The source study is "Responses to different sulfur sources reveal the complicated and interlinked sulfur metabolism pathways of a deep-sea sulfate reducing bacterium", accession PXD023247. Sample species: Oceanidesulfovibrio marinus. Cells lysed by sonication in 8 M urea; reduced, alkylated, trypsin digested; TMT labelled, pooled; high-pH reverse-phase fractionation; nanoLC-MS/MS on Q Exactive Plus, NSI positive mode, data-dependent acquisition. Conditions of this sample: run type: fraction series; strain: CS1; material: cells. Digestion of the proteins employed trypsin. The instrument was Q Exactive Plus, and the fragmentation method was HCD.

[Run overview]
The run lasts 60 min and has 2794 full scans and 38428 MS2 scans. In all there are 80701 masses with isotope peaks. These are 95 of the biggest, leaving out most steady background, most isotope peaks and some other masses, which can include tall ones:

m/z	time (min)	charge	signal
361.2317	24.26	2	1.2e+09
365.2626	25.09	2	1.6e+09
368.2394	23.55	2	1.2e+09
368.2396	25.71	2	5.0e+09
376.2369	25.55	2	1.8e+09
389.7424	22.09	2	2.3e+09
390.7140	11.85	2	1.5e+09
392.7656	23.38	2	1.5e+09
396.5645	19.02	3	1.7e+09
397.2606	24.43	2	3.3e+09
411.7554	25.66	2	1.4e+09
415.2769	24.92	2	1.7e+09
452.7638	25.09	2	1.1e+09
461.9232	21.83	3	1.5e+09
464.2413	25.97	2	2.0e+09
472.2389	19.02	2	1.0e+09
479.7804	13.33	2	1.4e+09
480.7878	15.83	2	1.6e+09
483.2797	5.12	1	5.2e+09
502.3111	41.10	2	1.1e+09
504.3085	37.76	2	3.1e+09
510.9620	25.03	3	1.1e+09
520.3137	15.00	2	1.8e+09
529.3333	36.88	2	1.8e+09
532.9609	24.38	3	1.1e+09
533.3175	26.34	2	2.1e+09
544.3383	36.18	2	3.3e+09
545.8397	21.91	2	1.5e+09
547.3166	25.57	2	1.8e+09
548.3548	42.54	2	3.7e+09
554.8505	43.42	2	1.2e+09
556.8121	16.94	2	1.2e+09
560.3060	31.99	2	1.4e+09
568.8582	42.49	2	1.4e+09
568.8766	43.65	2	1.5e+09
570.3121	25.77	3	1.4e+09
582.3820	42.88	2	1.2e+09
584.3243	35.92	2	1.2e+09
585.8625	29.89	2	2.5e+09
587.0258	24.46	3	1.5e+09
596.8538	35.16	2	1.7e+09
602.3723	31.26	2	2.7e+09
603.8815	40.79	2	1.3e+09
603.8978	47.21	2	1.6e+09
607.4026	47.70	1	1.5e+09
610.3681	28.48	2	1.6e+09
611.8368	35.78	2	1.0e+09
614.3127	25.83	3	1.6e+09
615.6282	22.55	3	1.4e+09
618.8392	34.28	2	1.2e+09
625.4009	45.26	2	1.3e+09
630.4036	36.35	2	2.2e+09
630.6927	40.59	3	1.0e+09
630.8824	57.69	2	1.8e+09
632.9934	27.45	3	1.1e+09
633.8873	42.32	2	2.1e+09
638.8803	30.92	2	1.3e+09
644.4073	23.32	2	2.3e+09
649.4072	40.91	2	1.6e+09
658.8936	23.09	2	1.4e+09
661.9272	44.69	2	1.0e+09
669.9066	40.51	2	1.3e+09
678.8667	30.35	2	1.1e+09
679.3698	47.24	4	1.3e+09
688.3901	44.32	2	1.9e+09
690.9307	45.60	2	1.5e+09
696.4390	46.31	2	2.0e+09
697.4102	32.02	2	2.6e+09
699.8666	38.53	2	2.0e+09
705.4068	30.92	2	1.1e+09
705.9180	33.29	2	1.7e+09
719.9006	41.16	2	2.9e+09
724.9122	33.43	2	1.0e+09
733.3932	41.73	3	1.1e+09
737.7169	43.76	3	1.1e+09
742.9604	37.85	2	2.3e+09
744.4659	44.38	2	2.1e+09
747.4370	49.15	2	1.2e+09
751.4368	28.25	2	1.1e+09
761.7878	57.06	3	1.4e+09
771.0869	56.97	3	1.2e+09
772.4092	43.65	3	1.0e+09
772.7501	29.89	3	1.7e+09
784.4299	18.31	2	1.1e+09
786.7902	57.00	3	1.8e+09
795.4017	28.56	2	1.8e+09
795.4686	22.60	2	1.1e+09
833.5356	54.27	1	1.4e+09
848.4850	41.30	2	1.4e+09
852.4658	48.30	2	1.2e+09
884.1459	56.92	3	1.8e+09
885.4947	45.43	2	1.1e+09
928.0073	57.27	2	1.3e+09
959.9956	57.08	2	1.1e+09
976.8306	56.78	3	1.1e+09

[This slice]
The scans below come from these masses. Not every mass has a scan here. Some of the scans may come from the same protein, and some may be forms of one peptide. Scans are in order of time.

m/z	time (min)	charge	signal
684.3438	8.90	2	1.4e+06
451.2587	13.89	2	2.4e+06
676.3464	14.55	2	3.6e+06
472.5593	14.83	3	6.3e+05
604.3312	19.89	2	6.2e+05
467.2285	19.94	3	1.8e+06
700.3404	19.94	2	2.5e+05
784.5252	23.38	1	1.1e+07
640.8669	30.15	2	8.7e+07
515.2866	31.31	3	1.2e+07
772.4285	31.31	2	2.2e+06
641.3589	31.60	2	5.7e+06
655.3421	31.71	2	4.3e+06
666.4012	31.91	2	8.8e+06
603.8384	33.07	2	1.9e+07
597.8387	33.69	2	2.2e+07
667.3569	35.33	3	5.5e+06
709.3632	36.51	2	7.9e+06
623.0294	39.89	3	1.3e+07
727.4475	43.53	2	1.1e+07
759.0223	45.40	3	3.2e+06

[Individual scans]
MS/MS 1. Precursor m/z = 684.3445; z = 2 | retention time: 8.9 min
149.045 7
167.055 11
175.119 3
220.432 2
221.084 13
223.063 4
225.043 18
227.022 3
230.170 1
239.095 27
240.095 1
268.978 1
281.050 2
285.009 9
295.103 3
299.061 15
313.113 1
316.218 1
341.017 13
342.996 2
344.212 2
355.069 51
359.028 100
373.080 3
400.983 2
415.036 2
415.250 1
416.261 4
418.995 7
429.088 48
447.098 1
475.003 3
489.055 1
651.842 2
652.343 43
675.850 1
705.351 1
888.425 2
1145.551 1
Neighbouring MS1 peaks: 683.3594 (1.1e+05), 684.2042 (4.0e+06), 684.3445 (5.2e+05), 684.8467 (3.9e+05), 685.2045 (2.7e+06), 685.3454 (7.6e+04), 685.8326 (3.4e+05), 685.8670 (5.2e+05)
Explained peaks: y1 (175.119), y3 (416.261), y6 (705.351), b1 (344.212), b2 (415.250), b7-CH4SO (888.425), a1 (316.218), precursor-CH4SO^2+ (652.343), intact tag (230.170)
Assignment: [TMT6plex]-NAM[Oxidation]TSSDQIR (good, 90%)

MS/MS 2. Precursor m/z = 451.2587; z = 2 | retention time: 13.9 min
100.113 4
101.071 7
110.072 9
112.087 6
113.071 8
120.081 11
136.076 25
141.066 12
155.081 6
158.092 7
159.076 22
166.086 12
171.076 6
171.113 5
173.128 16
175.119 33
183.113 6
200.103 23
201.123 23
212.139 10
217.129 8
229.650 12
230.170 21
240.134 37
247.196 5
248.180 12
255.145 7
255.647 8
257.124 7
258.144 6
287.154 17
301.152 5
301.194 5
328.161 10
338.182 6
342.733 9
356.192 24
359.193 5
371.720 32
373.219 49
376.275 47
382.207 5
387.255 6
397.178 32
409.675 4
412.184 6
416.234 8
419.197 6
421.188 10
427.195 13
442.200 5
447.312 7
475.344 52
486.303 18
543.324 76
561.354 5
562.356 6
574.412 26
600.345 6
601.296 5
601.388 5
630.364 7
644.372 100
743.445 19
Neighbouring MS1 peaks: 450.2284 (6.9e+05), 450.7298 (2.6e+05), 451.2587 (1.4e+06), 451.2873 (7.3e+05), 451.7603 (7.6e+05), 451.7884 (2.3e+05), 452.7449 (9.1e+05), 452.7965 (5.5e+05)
Explained peaks: y1 (175.119), y3 (373.219), y4 (486.303), y5 (543.324), y6 (644.372), y7 (743.445), b2 (159.076), b3 (258.144), b4 (359.193), y1-NH3 (158.092), y3-NH3 (356.192), b2-H2O (141.066), b3-H2O (240.134), internal-GL (171.113), internal-TV-CO (173.128), internal-TV-H2O (183.113), internal-TV (201.123), imm(R-NH3) (112.087)
Assignment: GTVTGLPTR (firm, 99%)

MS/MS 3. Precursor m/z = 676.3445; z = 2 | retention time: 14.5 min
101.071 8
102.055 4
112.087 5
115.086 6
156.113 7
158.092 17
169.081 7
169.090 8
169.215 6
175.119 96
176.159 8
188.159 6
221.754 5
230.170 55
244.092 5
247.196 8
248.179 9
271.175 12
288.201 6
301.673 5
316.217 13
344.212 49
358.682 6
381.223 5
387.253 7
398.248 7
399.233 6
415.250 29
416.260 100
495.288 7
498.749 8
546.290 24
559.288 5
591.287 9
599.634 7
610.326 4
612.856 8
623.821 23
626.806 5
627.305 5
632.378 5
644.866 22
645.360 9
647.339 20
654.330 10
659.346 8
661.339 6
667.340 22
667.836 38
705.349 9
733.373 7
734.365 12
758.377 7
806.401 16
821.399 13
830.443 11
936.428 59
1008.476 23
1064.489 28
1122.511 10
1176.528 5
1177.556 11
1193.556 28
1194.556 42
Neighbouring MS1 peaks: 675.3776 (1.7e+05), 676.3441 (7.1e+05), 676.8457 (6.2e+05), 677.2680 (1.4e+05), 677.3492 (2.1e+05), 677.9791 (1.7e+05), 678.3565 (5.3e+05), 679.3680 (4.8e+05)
Compared with scan 1, this peptide measures about 16.00 Da lighter. The peaks in common include that scan's b1, b2, y1, y3 and y6.
Explained peaks: y1 (175.119), y2 (288.201), y3 (416.260), y6 (705.349), y7 (806.401), y9 (1008.476), b1 (344.212), b2 (415.250), b3 (546.290), b4 (647.339), b5 (734.365), b6 (821.399), b7 (936.428), b8 (1064.489), b9 (1177.556), y1-NH3 (158.092), y2-NH3 (271.175), y3-H2O (398.248), y3-NH3 (399.233), a1 (316.217), a2 (387.253), precursor-H2O^2+ (667.340), precursor-NH3^2+ (667.836), internal-DQ (244.092), imm(Q) (101.071), imm(R-NH3) (112.087), intact tag (230.170)
Assignment: [TMT6plex]-NAMTSSDQIR (firm, 99%)

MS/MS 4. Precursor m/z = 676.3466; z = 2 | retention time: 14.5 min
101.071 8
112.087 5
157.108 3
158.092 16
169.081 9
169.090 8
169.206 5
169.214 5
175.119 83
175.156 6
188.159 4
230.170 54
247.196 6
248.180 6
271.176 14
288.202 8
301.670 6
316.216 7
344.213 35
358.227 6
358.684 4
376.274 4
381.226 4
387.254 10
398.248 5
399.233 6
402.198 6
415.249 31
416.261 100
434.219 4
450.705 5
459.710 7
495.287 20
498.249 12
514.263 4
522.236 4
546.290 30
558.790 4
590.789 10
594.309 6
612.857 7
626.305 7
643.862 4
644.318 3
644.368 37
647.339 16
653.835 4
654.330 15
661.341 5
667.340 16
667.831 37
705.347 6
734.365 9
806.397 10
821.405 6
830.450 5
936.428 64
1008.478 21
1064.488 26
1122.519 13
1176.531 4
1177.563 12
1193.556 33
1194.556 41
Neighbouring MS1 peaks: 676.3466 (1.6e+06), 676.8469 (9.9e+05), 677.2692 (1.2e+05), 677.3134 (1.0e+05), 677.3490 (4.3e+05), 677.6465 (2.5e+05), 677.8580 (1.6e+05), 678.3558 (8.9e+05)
The same precursor as scan 3 and at about the same time. Shared peaks include that scan's b8, b9, y1, y2, y3, y6, y7 and y9.
Explained peaks: y1 (175.119), y2 (288.202), y3 (416.261), y6 (705.347), y7 (806.397), y9 (1008.478), b1 (344.213), b2 (415.249), b3 (546.290), b4 (647.339), b5 (734.365), b6 (821.405), b7 (936.428), b8 (1064.488), b9 (1177.563), y1-H2O (157.108), y1-NH3 (158.092), y2-NH3 (271.176), y3-H2O (398.248), y3-NH3 (399.233), y4-NH3 (514.263), a1 (316.216), a2 (387.254), precursor-H2O^2+ (667.340), precursor-NH3^2+ (667.831), imm(Q) (101.071), imm(R-NH3) (112.087), intact tag (230.170)
Assignment: [TMT6plex]-NAMTSSDQIR (firm, 99%)

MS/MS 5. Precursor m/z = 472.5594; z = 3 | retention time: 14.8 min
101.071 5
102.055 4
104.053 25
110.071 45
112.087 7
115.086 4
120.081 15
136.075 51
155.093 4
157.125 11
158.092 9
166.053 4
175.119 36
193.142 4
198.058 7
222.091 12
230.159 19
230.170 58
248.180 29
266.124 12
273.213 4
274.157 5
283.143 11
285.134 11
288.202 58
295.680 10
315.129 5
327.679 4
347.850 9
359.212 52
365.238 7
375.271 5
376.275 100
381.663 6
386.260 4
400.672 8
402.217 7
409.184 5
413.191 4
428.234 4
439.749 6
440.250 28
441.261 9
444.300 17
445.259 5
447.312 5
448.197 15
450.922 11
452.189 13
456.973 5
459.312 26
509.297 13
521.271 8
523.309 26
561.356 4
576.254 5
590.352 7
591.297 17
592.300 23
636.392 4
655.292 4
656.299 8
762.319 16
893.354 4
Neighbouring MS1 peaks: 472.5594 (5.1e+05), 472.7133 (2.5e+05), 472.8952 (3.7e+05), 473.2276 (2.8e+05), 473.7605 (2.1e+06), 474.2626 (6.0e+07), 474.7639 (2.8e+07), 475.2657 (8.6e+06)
Explained peaks: y1 (376.275), y2 (523.309), y3^2+ (327.679), b3 (448.197), b4 (576.254), b6 (762.319), b6^2+ (381.663), b7 (893.354), y2-CH4SO (459.312), y3-CH4SO (590.352), y3-CH4SO^2+ (295.680), a2 (283.143), internal-QAD (315.129), internal-FHQ (413.191), internal-HQAD (452.189), imm(Q) (101.071), imm(M) (104.053), imm(H) (110.071), imm(F) (120.081), imm(Y) (136.075), intact tag (230.170)
Assignment: YFHQADMM[Oxidation]K[TMT6plex] (good, 95%)

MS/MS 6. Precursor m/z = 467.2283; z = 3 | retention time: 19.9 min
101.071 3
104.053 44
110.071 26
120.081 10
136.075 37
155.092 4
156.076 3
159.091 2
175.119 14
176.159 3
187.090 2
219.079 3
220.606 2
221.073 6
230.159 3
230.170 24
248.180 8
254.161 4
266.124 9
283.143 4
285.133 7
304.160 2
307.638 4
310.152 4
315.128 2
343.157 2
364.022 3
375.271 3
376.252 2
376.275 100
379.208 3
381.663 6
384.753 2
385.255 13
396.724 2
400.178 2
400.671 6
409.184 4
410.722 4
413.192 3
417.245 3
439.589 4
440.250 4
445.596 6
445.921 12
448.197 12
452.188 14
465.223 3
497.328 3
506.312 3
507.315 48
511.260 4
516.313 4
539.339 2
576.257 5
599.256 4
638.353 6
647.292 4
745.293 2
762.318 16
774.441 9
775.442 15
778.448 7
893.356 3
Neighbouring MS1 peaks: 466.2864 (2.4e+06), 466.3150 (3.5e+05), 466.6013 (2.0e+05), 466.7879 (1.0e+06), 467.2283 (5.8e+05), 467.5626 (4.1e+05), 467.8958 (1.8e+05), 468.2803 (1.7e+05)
Compared with scan 5, this peptide measures about 15.99 Da lighter. Shared peaks include that scan's b3, b4, b6, b6^2+, b7 and y1. Moved by the same mass: that scan's y2 to 507.315.
Explained peaks: y1 (376.275), y2 (507.315), y2^2+ (254.161), y3 (638.353), b3 (448.197), b4 (576.257), b5 (647.292), b6 (762.318), b6^2+ (381.663), b7 (893.356), b6-NH3 (745.293), a2 (283.143), internal-HQ (266.124), internal-FH (285.133), internal-QAD (315.128), internal-FHQ (413.192), internal-HQAD (452.188), imm(Q) (101.071), imm(M) (104.053), imm(H) (110.071), imm(F) (120.081), imm(Y) (136.075), intact tag (230.170)
Assignment: YFHQADMMK[TMT6plex] (firm, 99%)

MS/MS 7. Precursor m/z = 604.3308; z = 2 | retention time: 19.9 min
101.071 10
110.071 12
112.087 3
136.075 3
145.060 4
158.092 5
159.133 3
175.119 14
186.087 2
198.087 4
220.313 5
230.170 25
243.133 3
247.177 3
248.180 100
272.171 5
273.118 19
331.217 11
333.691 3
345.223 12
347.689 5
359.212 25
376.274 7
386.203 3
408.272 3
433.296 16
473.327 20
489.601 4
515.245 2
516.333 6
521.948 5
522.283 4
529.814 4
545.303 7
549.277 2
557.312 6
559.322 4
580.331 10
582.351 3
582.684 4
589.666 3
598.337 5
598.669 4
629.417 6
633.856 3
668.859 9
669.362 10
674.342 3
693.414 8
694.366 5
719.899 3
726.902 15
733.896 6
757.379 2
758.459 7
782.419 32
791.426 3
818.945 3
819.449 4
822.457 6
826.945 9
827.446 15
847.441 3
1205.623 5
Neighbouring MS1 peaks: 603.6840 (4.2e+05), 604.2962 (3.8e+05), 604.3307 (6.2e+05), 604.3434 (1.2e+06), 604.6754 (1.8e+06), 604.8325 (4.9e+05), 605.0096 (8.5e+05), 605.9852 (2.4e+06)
Explained peaks: y1 (376.274), y2 (433.296), y3 (580.331), y4 (693.414), y5 (822.457), b2 (145.060), b3 (273.118), b4 (386.203), b5 (515.245), y3-CH4SO (516.333), y4-CH4SO (629.417), y5-CH4SO (758.459), imm(Q) (101.071), intact tag (230.170)
Assignment: SGQIELM[Oxidation]GK[TMT6plex] (good, 90%)

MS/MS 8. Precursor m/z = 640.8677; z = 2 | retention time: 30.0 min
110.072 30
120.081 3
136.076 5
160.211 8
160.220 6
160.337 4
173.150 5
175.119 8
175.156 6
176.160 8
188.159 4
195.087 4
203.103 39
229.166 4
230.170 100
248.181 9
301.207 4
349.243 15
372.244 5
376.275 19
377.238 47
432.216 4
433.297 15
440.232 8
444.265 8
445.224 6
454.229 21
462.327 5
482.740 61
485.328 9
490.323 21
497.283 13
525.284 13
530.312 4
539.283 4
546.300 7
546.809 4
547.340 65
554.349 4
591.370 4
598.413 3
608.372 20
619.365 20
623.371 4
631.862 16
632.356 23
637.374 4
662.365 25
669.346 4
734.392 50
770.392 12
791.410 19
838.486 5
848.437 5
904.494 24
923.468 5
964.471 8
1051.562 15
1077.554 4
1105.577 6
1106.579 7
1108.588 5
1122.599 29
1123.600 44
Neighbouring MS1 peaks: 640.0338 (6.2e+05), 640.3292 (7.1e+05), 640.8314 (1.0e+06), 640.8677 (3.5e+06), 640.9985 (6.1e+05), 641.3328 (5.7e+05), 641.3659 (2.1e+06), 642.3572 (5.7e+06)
Explained peaks: y1 (376.275), y2 (433.297), y3 (547.340), y4 (662.365), y5 (791.410), y6 (904.494), b1 (377.238), b2 (490.323), b3 (619.365), b4 (734.392), b5 (848.437), y3-NH3 (530.312), a1 (349.243), a2 (462.327), a3 (591.370), precursor-H2O^2+ (631.862), precursor-NH3^2+ (632.356), imm(F) (120.081), intact tag (230.170)
Assignment: [TMT6plex]-FLEDNGK[TMT6plex] (firm, 99%)

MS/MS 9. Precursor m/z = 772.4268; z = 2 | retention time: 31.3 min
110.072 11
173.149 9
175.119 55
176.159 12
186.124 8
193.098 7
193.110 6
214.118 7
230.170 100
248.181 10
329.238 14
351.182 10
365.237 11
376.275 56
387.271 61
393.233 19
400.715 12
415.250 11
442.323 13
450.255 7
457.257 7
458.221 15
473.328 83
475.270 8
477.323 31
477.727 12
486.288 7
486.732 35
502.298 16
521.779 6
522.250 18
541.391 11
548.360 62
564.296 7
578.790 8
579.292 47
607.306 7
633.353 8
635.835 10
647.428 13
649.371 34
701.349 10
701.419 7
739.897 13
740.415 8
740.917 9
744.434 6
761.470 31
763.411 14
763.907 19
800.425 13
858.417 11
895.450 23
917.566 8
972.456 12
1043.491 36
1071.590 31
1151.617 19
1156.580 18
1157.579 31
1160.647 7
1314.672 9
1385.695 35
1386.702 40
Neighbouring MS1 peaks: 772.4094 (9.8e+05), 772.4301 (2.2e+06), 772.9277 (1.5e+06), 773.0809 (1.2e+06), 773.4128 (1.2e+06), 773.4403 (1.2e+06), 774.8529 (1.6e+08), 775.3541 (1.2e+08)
Explained peaks: y1 (175.119), y3 (387.271), y4 (502.298), y11 (1151.617), b1 (393.233), b2 (450.255), b4 (564.296), b5 (701.349), b6 (800.425), b6^2+ (400.715), b7^2+ (457.257), b8^2+ (521.779), b9 (1157.579), b9^2+ (579.292), b10^2+ (635.835), a1 (365.237), precursor-NH3^2+ (763.907), imm(H) (110.072), intact tag (230.170)
Assignment: [TMT6plex]-YGGGHVIEDLVR (firm, 99%)
Likely interfering peptide: [TMT6plex]-STGPGGGDGGALGADGVNVATK[TMT6plex] [z=3] - y1 (376.275), b3 (475.270), y2 (477.323), y3 (548.360), y4 (647.428), y5 (761.470), b8 (858.417), y7 (917.566), b10 (972.456), b11 (1043.491), b12 (1156.580), y10 (1160.647)

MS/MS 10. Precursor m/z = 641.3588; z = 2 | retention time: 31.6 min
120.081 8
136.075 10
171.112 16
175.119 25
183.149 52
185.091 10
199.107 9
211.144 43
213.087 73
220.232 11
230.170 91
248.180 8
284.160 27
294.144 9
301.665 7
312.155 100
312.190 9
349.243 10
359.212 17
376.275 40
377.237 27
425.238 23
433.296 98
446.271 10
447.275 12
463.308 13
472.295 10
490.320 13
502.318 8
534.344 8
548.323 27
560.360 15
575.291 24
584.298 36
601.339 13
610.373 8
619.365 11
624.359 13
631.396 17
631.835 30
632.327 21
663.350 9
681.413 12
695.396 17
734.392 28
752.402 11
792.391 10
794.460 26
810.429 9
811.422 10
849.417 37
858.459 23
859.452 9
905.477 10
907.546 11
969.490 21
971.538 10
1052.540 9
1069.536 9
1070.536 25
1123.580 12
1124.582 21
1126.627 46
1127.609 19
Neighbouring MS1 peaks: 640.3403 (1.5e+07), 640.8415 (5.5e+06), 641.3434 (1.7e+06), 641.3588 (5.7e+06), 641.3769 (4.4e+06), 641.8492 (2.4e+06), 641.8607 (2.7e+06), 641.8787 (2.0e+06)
Relative to scan 8, this peptide measures about 0.98 Da heavier. The peaks in common include scan 8's b1, b2, b3, b4, y1 and y2. Shifted by that mass: that scan's b5 to 849.417, y3 to 548.323, y4 to 663.350, y5 to 792.391, y6 to 905.477.
Explained peaks: y1 (376.275), y2 (433.296), y3 (548.323), y4 (663.350), y5 (792.391), y6 (905.477), b1 (377.237), b2 (490.320), b3 (619.365), b4 (734.392), b5 (849.417), a1 (349.243), imm(F) (120.081), intact tag (230.170)
Assignment: [TMT6plex]-FLEDN[Deamidated]GK[TMT6plex] (firm, 99%)

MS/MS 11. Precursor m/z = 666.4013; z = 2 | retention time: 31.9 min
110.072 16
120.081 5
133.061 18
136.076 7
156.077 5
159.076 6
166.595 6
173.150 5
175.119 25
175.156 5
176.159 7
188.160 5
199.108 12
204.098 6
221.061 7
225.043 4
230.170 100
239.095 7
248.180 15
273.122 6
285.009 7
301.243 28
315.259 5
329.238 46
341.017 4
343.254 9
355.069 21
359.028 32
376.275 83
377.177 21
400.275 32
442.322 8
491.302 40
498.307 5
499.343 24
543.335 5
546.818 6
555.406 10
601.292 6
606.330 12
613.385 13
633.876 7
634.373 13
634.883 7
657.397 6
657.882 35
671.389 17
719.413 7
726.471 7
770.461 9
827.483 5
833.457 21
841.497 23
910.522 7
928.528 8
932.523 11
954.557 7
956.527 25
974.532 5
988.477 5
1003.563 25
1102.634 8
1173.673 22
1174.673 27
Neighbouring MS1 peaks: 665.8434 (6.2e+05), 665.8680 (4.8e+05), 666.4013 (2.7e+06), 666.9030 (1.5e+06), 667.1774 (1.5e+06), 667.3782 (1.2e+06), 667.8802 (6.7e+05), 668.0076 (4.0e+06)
Explained peaks: y1 (376.275), y2 (491.302), y3 (606.330), y4 (719.413), y5 (833.457), y6 (932.523), y7 (1003.563), b1 (329.238), b2 (400.275), b3 (499.343), b4 (613.385), b5 (726.471), b6 (841.497), b7 (956.527), a1 (301.243), a7 (928.528), precursor-H2O^2+ (657.397), precursor-NH3^2+ (657.882), intact tag (230.170)
Assignment: [TMT6plex]-VAVNLDDK[TMT6plex] (firm, 99%)

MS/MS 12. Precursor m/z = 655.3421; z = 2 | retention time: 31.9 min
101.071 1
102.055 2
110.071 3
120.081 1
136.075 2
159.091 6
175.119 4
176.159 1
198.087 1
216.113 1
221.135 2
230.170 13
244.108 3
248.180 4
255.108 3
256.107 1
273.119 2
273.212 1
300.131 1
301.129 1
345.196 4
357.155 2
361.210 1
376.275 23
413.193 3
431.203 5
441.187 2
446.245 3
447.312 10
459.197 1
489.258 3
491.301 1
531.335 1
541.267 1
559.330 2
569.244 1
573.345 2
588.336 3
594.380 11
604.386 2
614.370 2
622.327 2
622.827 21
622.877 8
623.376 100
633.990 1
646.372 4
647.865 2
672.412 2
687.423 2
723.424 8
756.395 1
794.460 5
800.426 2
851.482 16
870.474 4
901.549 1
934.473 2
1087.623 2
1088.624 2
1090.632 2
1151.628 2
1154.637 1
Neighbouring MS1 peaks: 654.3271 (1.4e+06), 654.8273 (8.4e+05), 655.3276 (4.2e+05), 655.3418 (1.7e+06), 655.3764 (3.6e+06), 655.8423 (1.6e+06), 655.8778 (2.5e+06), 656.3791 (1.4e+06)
Explained peaks: y1 (376.275), y2 (447.312), y3 (594.380), y4 (723.424), y5 (794.460), y6 (851.482), b4 (273.119), b5 (459.197), b3-H2O (198.087), b4-H2O (255.108), b5-H2O (441.187), b7-H2O (569.244), a5 (431.203), internal-GWG (301.129), imm(E) (102.055), imm(F) (120.081), imm(W) (159.091), intact tag (230.170)
Assignment: GGTGWGAEFAK[TMT6plex] (firm, 99%)

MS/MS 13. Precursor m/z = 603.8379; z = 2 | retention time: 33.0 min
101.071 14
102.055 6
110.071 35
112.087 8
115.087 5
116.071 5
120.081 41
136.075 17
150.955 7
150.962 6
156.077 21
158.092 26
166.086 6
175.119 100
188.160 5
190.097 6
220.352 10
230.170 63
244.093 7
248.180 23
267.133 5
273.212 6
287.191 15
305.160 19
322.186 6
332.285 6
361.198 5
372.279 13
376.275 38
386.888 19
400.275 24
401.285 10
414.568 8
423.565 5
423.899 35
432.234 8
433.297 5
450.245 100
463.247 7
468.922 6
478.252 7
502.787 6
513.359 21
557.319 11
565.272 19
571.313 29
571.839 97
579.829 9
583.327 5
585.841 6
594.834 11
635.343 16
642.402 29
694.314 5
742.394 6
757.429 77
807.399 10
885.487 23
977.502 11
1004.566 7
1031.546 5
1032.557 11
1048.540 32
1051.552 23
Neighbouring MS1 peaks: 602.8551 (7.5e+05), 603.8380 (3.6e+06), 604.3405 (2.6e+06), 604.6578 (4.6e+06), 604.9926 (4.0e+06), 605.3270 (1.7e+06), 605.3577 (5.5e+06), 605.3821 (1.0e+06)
Explained peaks: y1 (175.119), y2 (322.186), y3 (450.245), y4 (565.272), y5 (694.314), y6 (807.399), b1 (287.191), b2 (400.275), b3 (513.359), b4 (642.402), b5 (757.429), b6 (885.487), b7 (1032.557), y1-NH3 (158.092), y2-NH3 (305.160), y3-H2O (432.234), a2 (372.279), a7 (1004.566), precursor-H2O^2+ (594.834), internal-DQ (244.093), imm(Q) (101.071), imm(E) (102.055), imm(R-NH3) (112.087), imm(F) (120.081), intact tag (230.170)
Assignment: [TMT6plex]-GILEDQFR (firm, 99%)

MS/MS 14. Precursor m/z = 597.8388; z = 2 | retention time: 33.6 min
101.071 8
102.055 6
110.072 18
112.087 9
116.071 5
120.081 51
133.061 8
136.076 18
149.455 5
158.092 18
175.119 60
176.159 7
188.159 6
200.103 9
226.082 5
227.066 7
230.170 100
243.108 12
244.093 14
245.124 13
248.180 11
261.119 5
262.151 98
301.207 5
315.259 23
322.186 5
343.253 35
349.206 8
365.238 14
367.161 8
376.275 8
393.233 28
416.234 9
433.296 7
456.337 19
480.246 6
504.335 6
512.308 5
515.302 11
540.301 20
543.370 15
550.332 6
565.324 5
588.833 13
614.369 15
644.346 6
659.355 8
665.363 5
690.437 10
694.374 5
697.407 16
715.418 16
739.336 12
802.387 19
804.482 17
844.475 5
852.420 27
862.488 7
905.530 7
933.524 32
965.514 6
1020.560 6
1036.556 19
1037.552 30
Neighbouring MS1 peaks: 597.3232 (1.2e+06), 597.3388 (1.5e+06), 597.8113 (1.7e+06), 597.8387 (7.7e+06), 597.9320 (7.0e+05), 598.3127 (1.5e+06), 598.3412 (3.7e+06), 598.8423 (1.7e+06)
Explained peaks: y1 (175.119), y2 (262.151), y6 (739.336), y7 (852.420), b1 (343.253), b2 (456.337), b3 (543.370), b4 (690.437), b5 (804.482), b6 (933.524), b7 (1020.560), y1-NH3 (158.092), y2-NH3 (245.124), a1 (315.259), a6 (905.530), precursor-H2O^2+ (588.833), internal-NE-H2O (226.082), internal-NE (244.093), imm(E) (102.055), imm(R-NH3) (112.087), imm(F) (120.081), intact tag (230.170)
Assignment: [TMT6plex]-IISFNESR (firm, 99%)

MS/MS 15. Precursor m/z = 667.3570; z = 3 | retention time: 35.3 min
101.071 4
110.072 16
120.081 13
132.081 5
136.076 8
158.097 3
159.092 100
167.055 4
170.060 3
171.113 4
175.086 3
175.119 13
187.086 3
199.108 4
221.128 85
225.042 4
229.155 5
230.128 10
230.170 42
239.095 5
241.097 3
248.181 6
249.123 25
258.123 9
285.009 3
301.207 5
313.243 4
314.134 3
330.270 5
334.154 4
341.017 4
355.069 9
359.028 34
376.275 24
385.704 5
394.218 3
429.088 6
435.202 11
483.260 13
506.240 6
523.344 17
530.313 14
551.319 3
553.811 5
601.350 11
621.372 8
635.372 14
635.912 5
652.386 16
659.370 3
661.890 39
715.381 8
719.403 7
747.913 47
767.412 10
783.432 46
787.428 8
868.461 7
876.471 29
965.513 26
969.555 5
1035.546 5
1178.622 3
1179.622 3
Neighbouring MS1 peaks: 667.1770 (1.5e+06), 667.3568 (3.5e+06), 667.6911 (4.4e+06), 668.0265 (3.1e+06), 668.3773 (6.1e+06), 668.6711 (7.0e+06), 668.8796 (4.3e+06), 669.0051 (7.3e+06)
Explained peaks: y1 (376.275), y2 (523.344), y3 (652.386), y4 (767.412), y5 (868.461), y6 (965.513), y6^2+ (483.260), y7^2+ (661.890), y8^2+ (719.403), y9^2+ (747.913), y10^2+ (783.432), y11^2+ (876.471), b2 (249.123), b3 (435.202), b4 (506.240), b7 (1035.546), a2 (221.128), internal-PT-CO (171.113), internal-PT (199.108), internal-WA-CO (230.128), internal-WA (258.123), internal-PTD (314.134), internal-FW (334.154), internal-GDK[TMT6plex] (530.313), internal-AGDK[TMT6plex] (601.350), imm(F) (120.081), imm(W) (159.092), intact tag (230.170)
Assignment: TFWAGDK[TMT6plex]PTDEFK[TMT6plex] (firm, 99%)

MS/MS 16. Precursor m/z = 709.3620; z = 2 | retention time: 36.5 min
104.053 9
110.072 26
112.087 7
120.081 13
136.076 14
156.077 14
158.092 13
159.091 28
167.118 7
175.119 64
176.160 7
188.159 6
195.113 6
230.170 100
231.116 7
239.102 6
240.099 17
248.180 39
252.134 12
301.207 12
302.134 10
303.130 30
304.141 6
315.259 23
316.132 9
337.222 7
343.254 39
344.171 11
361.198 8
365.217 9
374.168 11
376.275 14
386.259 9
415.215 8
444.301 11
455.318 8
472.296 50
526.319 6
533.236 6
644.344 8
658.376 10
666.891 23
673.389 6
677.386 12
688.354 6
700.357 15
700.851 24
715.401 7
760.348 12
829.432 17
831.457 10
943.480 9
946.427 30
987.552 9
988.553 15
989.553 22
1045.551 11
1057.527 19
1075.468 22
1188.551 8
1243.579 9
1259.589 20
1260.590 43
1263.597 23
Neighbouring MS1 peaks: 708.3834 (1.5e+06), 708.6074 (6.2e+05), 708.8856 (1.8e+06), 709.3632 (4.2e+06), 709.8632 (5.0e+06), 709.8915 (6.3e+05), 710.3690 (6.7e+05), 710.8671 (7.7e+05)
Explained peaks: y1 (175.119), y2 (361.198), y6 (760.348), y7 (946.427), y8 (1075.468), b1 (343.254), b2 (472.296), b3 (658.376), b4 (715.401), b5 (829.432), b6 (943.480), b7 (1057.527), y1-NH3 (158.092), y2-NH3 (344.171), a1 (315.259), a2 (444.301), precursor-H2O^2+ (700.357), precursor-NH3^2+ (700.851), imm(R-NH3) (112.087), imm(W) (159.091), intact tag (230.170)
Assignment: [TMT6plex]-LEWGNNNWR (firm, 99%)

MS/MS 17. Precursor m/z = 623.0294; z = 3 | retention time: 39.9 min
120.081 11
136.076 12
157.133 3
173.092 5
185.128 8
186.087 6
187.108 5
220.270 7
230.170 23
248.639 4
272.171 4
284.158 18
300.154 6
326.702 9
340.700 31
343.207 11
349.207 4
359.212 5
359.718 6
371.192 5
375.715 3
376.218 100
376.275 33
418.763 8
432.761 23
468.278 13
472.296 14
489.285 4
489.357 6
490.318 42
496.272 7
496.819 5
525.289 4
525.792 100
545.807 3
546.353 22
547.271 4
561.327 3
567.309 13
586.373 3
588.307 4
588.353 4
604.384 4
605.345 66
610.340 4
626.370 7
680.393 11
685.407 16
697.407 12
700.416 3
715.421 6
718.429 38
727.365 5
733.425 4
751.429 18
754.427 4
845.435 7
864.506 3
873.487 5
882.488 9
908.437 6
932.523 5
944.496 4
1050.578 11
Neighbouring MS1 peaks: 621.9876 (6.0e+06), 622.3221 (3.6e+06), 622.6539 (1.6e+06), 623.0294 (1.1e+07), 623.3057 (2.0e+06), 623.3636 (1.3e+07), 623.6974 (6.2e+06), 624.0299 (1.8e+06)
Explained peaks: no ion series assigned
Assignment: no reliable match

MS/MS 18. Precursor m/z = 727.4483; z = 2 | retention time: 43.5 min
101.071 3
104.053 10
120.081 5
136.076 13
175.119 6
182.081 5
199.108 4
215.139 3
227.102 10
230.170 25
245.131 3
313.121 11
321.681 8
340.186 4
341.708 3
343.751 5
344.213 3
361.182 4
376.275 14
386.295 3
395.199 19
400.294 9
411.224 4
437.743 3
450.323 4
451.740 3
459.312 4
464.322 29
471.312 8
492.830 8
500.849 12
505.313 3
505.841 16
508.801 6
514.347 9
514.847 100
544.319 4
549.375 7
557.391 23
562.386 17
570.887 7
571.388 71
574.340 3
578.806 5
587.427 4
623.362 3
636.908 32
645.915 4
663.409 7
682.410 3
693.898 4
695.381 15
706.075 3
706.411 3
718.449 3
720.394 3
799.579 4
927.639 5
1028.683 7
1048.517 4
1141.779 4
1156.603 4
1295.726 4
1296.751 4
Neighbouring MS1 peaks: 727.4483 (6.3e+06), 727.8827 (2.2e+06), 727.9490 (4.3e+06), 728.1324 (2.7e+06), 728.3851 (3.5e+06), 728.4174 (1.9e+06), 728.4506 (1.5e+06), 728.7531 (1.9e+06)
Explained peaks: y1 (182.081), y2 (313.121), b1 (587.427), b3 (799.579), b4 (927.639), b4^2+ (464.322), b5 (1028.683), b5^2+ (514.847), b6 (1141.779), b6^2+ (571.388), b7^2+ (636.908), b5-H2O^2+ (505.841), b6-H2O^2+ (562.386), internal-TI (215.139), internal-IM (245.131), imm(Q) (101.071), imm(M) (104.053), imm(Y) (136.076), intact tag (230.170)
Assignment: [TMT6plex]-K[TMT6plex]VLQTIMY (firm, 98%)

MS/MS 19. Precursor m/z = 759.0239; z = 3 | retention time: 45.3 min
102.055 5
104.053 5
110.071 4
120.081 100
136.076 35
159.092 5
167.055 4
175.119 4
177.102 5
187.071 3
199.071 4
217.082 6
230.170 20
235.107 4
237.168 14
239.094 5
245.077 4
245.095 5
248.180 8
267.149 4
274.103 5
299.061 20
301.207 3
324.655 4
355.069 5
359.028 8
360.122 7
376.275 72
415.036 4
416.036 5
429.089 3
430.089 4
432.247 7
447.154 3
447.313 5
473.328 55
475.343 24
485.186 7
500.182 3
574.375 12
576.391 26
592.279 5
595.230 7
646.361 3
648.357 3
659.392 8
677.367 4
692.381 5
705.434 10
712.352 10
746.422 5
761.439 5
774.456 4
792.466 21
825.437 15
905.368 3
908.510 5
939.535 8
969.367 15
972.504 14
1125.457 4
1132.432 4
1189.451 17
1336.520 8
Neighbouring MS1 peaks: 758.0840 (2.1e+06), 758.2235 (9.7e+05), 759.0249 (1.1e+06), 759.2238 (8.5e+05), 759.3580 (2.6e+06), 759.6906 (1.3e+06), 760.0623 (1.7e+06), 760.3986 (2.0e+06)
Explained peaks: y1 (376.275), y2 (475.343), y3 (576.391), y4 (705.434), y5 (792.466), y6 (939.535), b1 (301.207), b2 (432.247), b3 (592.279), b6 (969.367), b7 (1132.432), b8 (1189.451), b9 (1336.520), y5-H2O (774.456), b6-CH4SO (905.368), b8-CH4SO (1125.457), internal-SE-H2O (199.071), internal-SE (217.082), internal-FS (235.107), imm(E) (102.055), imm(M) (104.053), imm(F) (120.081), imm(Y) (136.076), intact tag (230.170)
Assignment: [TMT6plex]-AMC[Carbamidomethyl]M[Oxidation]DDYGFFSETVK[TMT6plex] (firm, 99%)

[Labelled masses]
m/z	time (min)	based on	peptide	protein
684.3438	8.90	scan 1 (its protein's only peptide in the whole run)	[TMT6plex]-NAM[Oxidation]TSSDQIR	HAMP domain-containing protein (A0ABX6NMG9) (rests on one peptide)
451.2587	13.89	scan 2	GTVTGLPTR	rpsD
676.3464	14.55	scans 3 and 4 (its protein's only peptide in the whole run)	[TMT6plex]-NAMTSSDQIR	HAMP domain-containing protein (A0ABX6NMG9) (rests on one peptide)
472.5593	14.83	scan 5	YFHQADMM[Oxidation]K[TMT6plex]	rpsD
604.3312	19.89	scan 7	SGQIELM[Oxidation]GK[TMT6plex]	Homocysteine biosynthesis enzyme sulfur-incorporation domain-containing protein (A0A6P1ZK58)
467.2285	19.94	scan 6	YFHQADMMK[TMT6plex]	rpsD
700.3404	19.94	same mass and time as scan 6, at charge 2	YFHQADMMK[TMT6plex]	rpsD
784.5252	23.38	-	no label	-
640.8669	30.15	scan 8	[TMT6plex]-FLEDNGK[TMT6plex]	Uncharacterized protein (A0A6P1ZGX4)
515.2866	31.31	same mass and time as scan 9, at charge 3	[TMT6plex]-YGGGHVIEDLVR	Homocysteine biosynthesis enzyme sulfur-incorporation domain-containing protein (A0A6P1ZK58)
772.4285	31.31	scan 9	[TMT6plex]-YGGGHVIEDLVR	Homocysteine biosynthesis enzyme sulfur-incorporation domain-containing protein (A0A6P1ZK58)
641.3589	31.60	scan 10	[TMT6plex]-FLEDN[Deamidated]GK[TMT6plex]	Uncharacterized protein (A0A6P1ZGX4)
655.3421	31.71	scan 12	GGTGWGAEFAK[TMT6plex]	Uncharacterized protein (A0A6P1ZGX4)
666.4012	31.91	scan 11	[TMT6plex]-VAVNLDDK[TMT6plex]	Homocysteine biosynthesis enzyme sulfur-incorporation domain-containing protein (A0A6P1ZK58)
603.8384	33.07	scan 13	[TMT6plex]-GILEDQFR	rpsD
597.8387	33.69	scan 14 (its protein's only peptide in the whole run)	[TMT6plex]-IISFNESR	CpsD/CapB family tyrosine-protein kinase (A0A6P1ZEB1) (rests on one peptide)
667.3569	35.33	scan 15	TFWAGDK[TMT6plex]PTDEFK[TMT6plex]	Aminopeptidase P family protein (A0ABX6NJI9)
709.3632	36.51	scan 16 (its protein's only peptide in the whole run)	[TMT6plex]-LEWGNNNWR	Uncharacterized protein (A0A6P1ZBJ6) (rests on one peptide)
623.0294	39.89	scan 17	no label	-
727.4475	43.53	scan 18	[TMT6plex]-K[TMT6plex]VLQTIMY	Uncharacterized protein (A0A6P1ZGX4)
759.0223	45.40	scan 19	[TMT6plex]-AMC[Carbamidomethyl]M[Oxidation]DDYGFFSETVK[TMT6plex]	Aminopeptidase P family protein (A0ABX6NJI9)

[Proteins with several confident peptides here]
- Scans 2, 5, 6 and 13: 3 peptides of Small ribosomal subunit protein uS4 (rpsD, A0A6P1ZCP6). These scans cover residues 68-75, 77-85 and 182-190 of its 208 residues.
- Scans 7, 9 and 11: 3 peptides of Homocysteine biosynthesis enzyme sulfur-incorporation domain-containing protein (DQK91_03270, A0A6P1ZK58). These scans cover residues 130-141, 188-195 and 353-361 of its 402 residues.
- Scans 8, 10, 12 and 18: 3 peptides of Uncharacterized protein (DQK91_10590, A0A6P1ZGX4). These scans cover residues 82-89, 111-121 and 165-171 of its 183 residues.
- Scans 15 and 19: 2 peptides of Aminopeptidase P family protein (E8L03_18270, A0ABX6NJI9). These scans cover residues 114-128 and 242-254 of its 359 residues.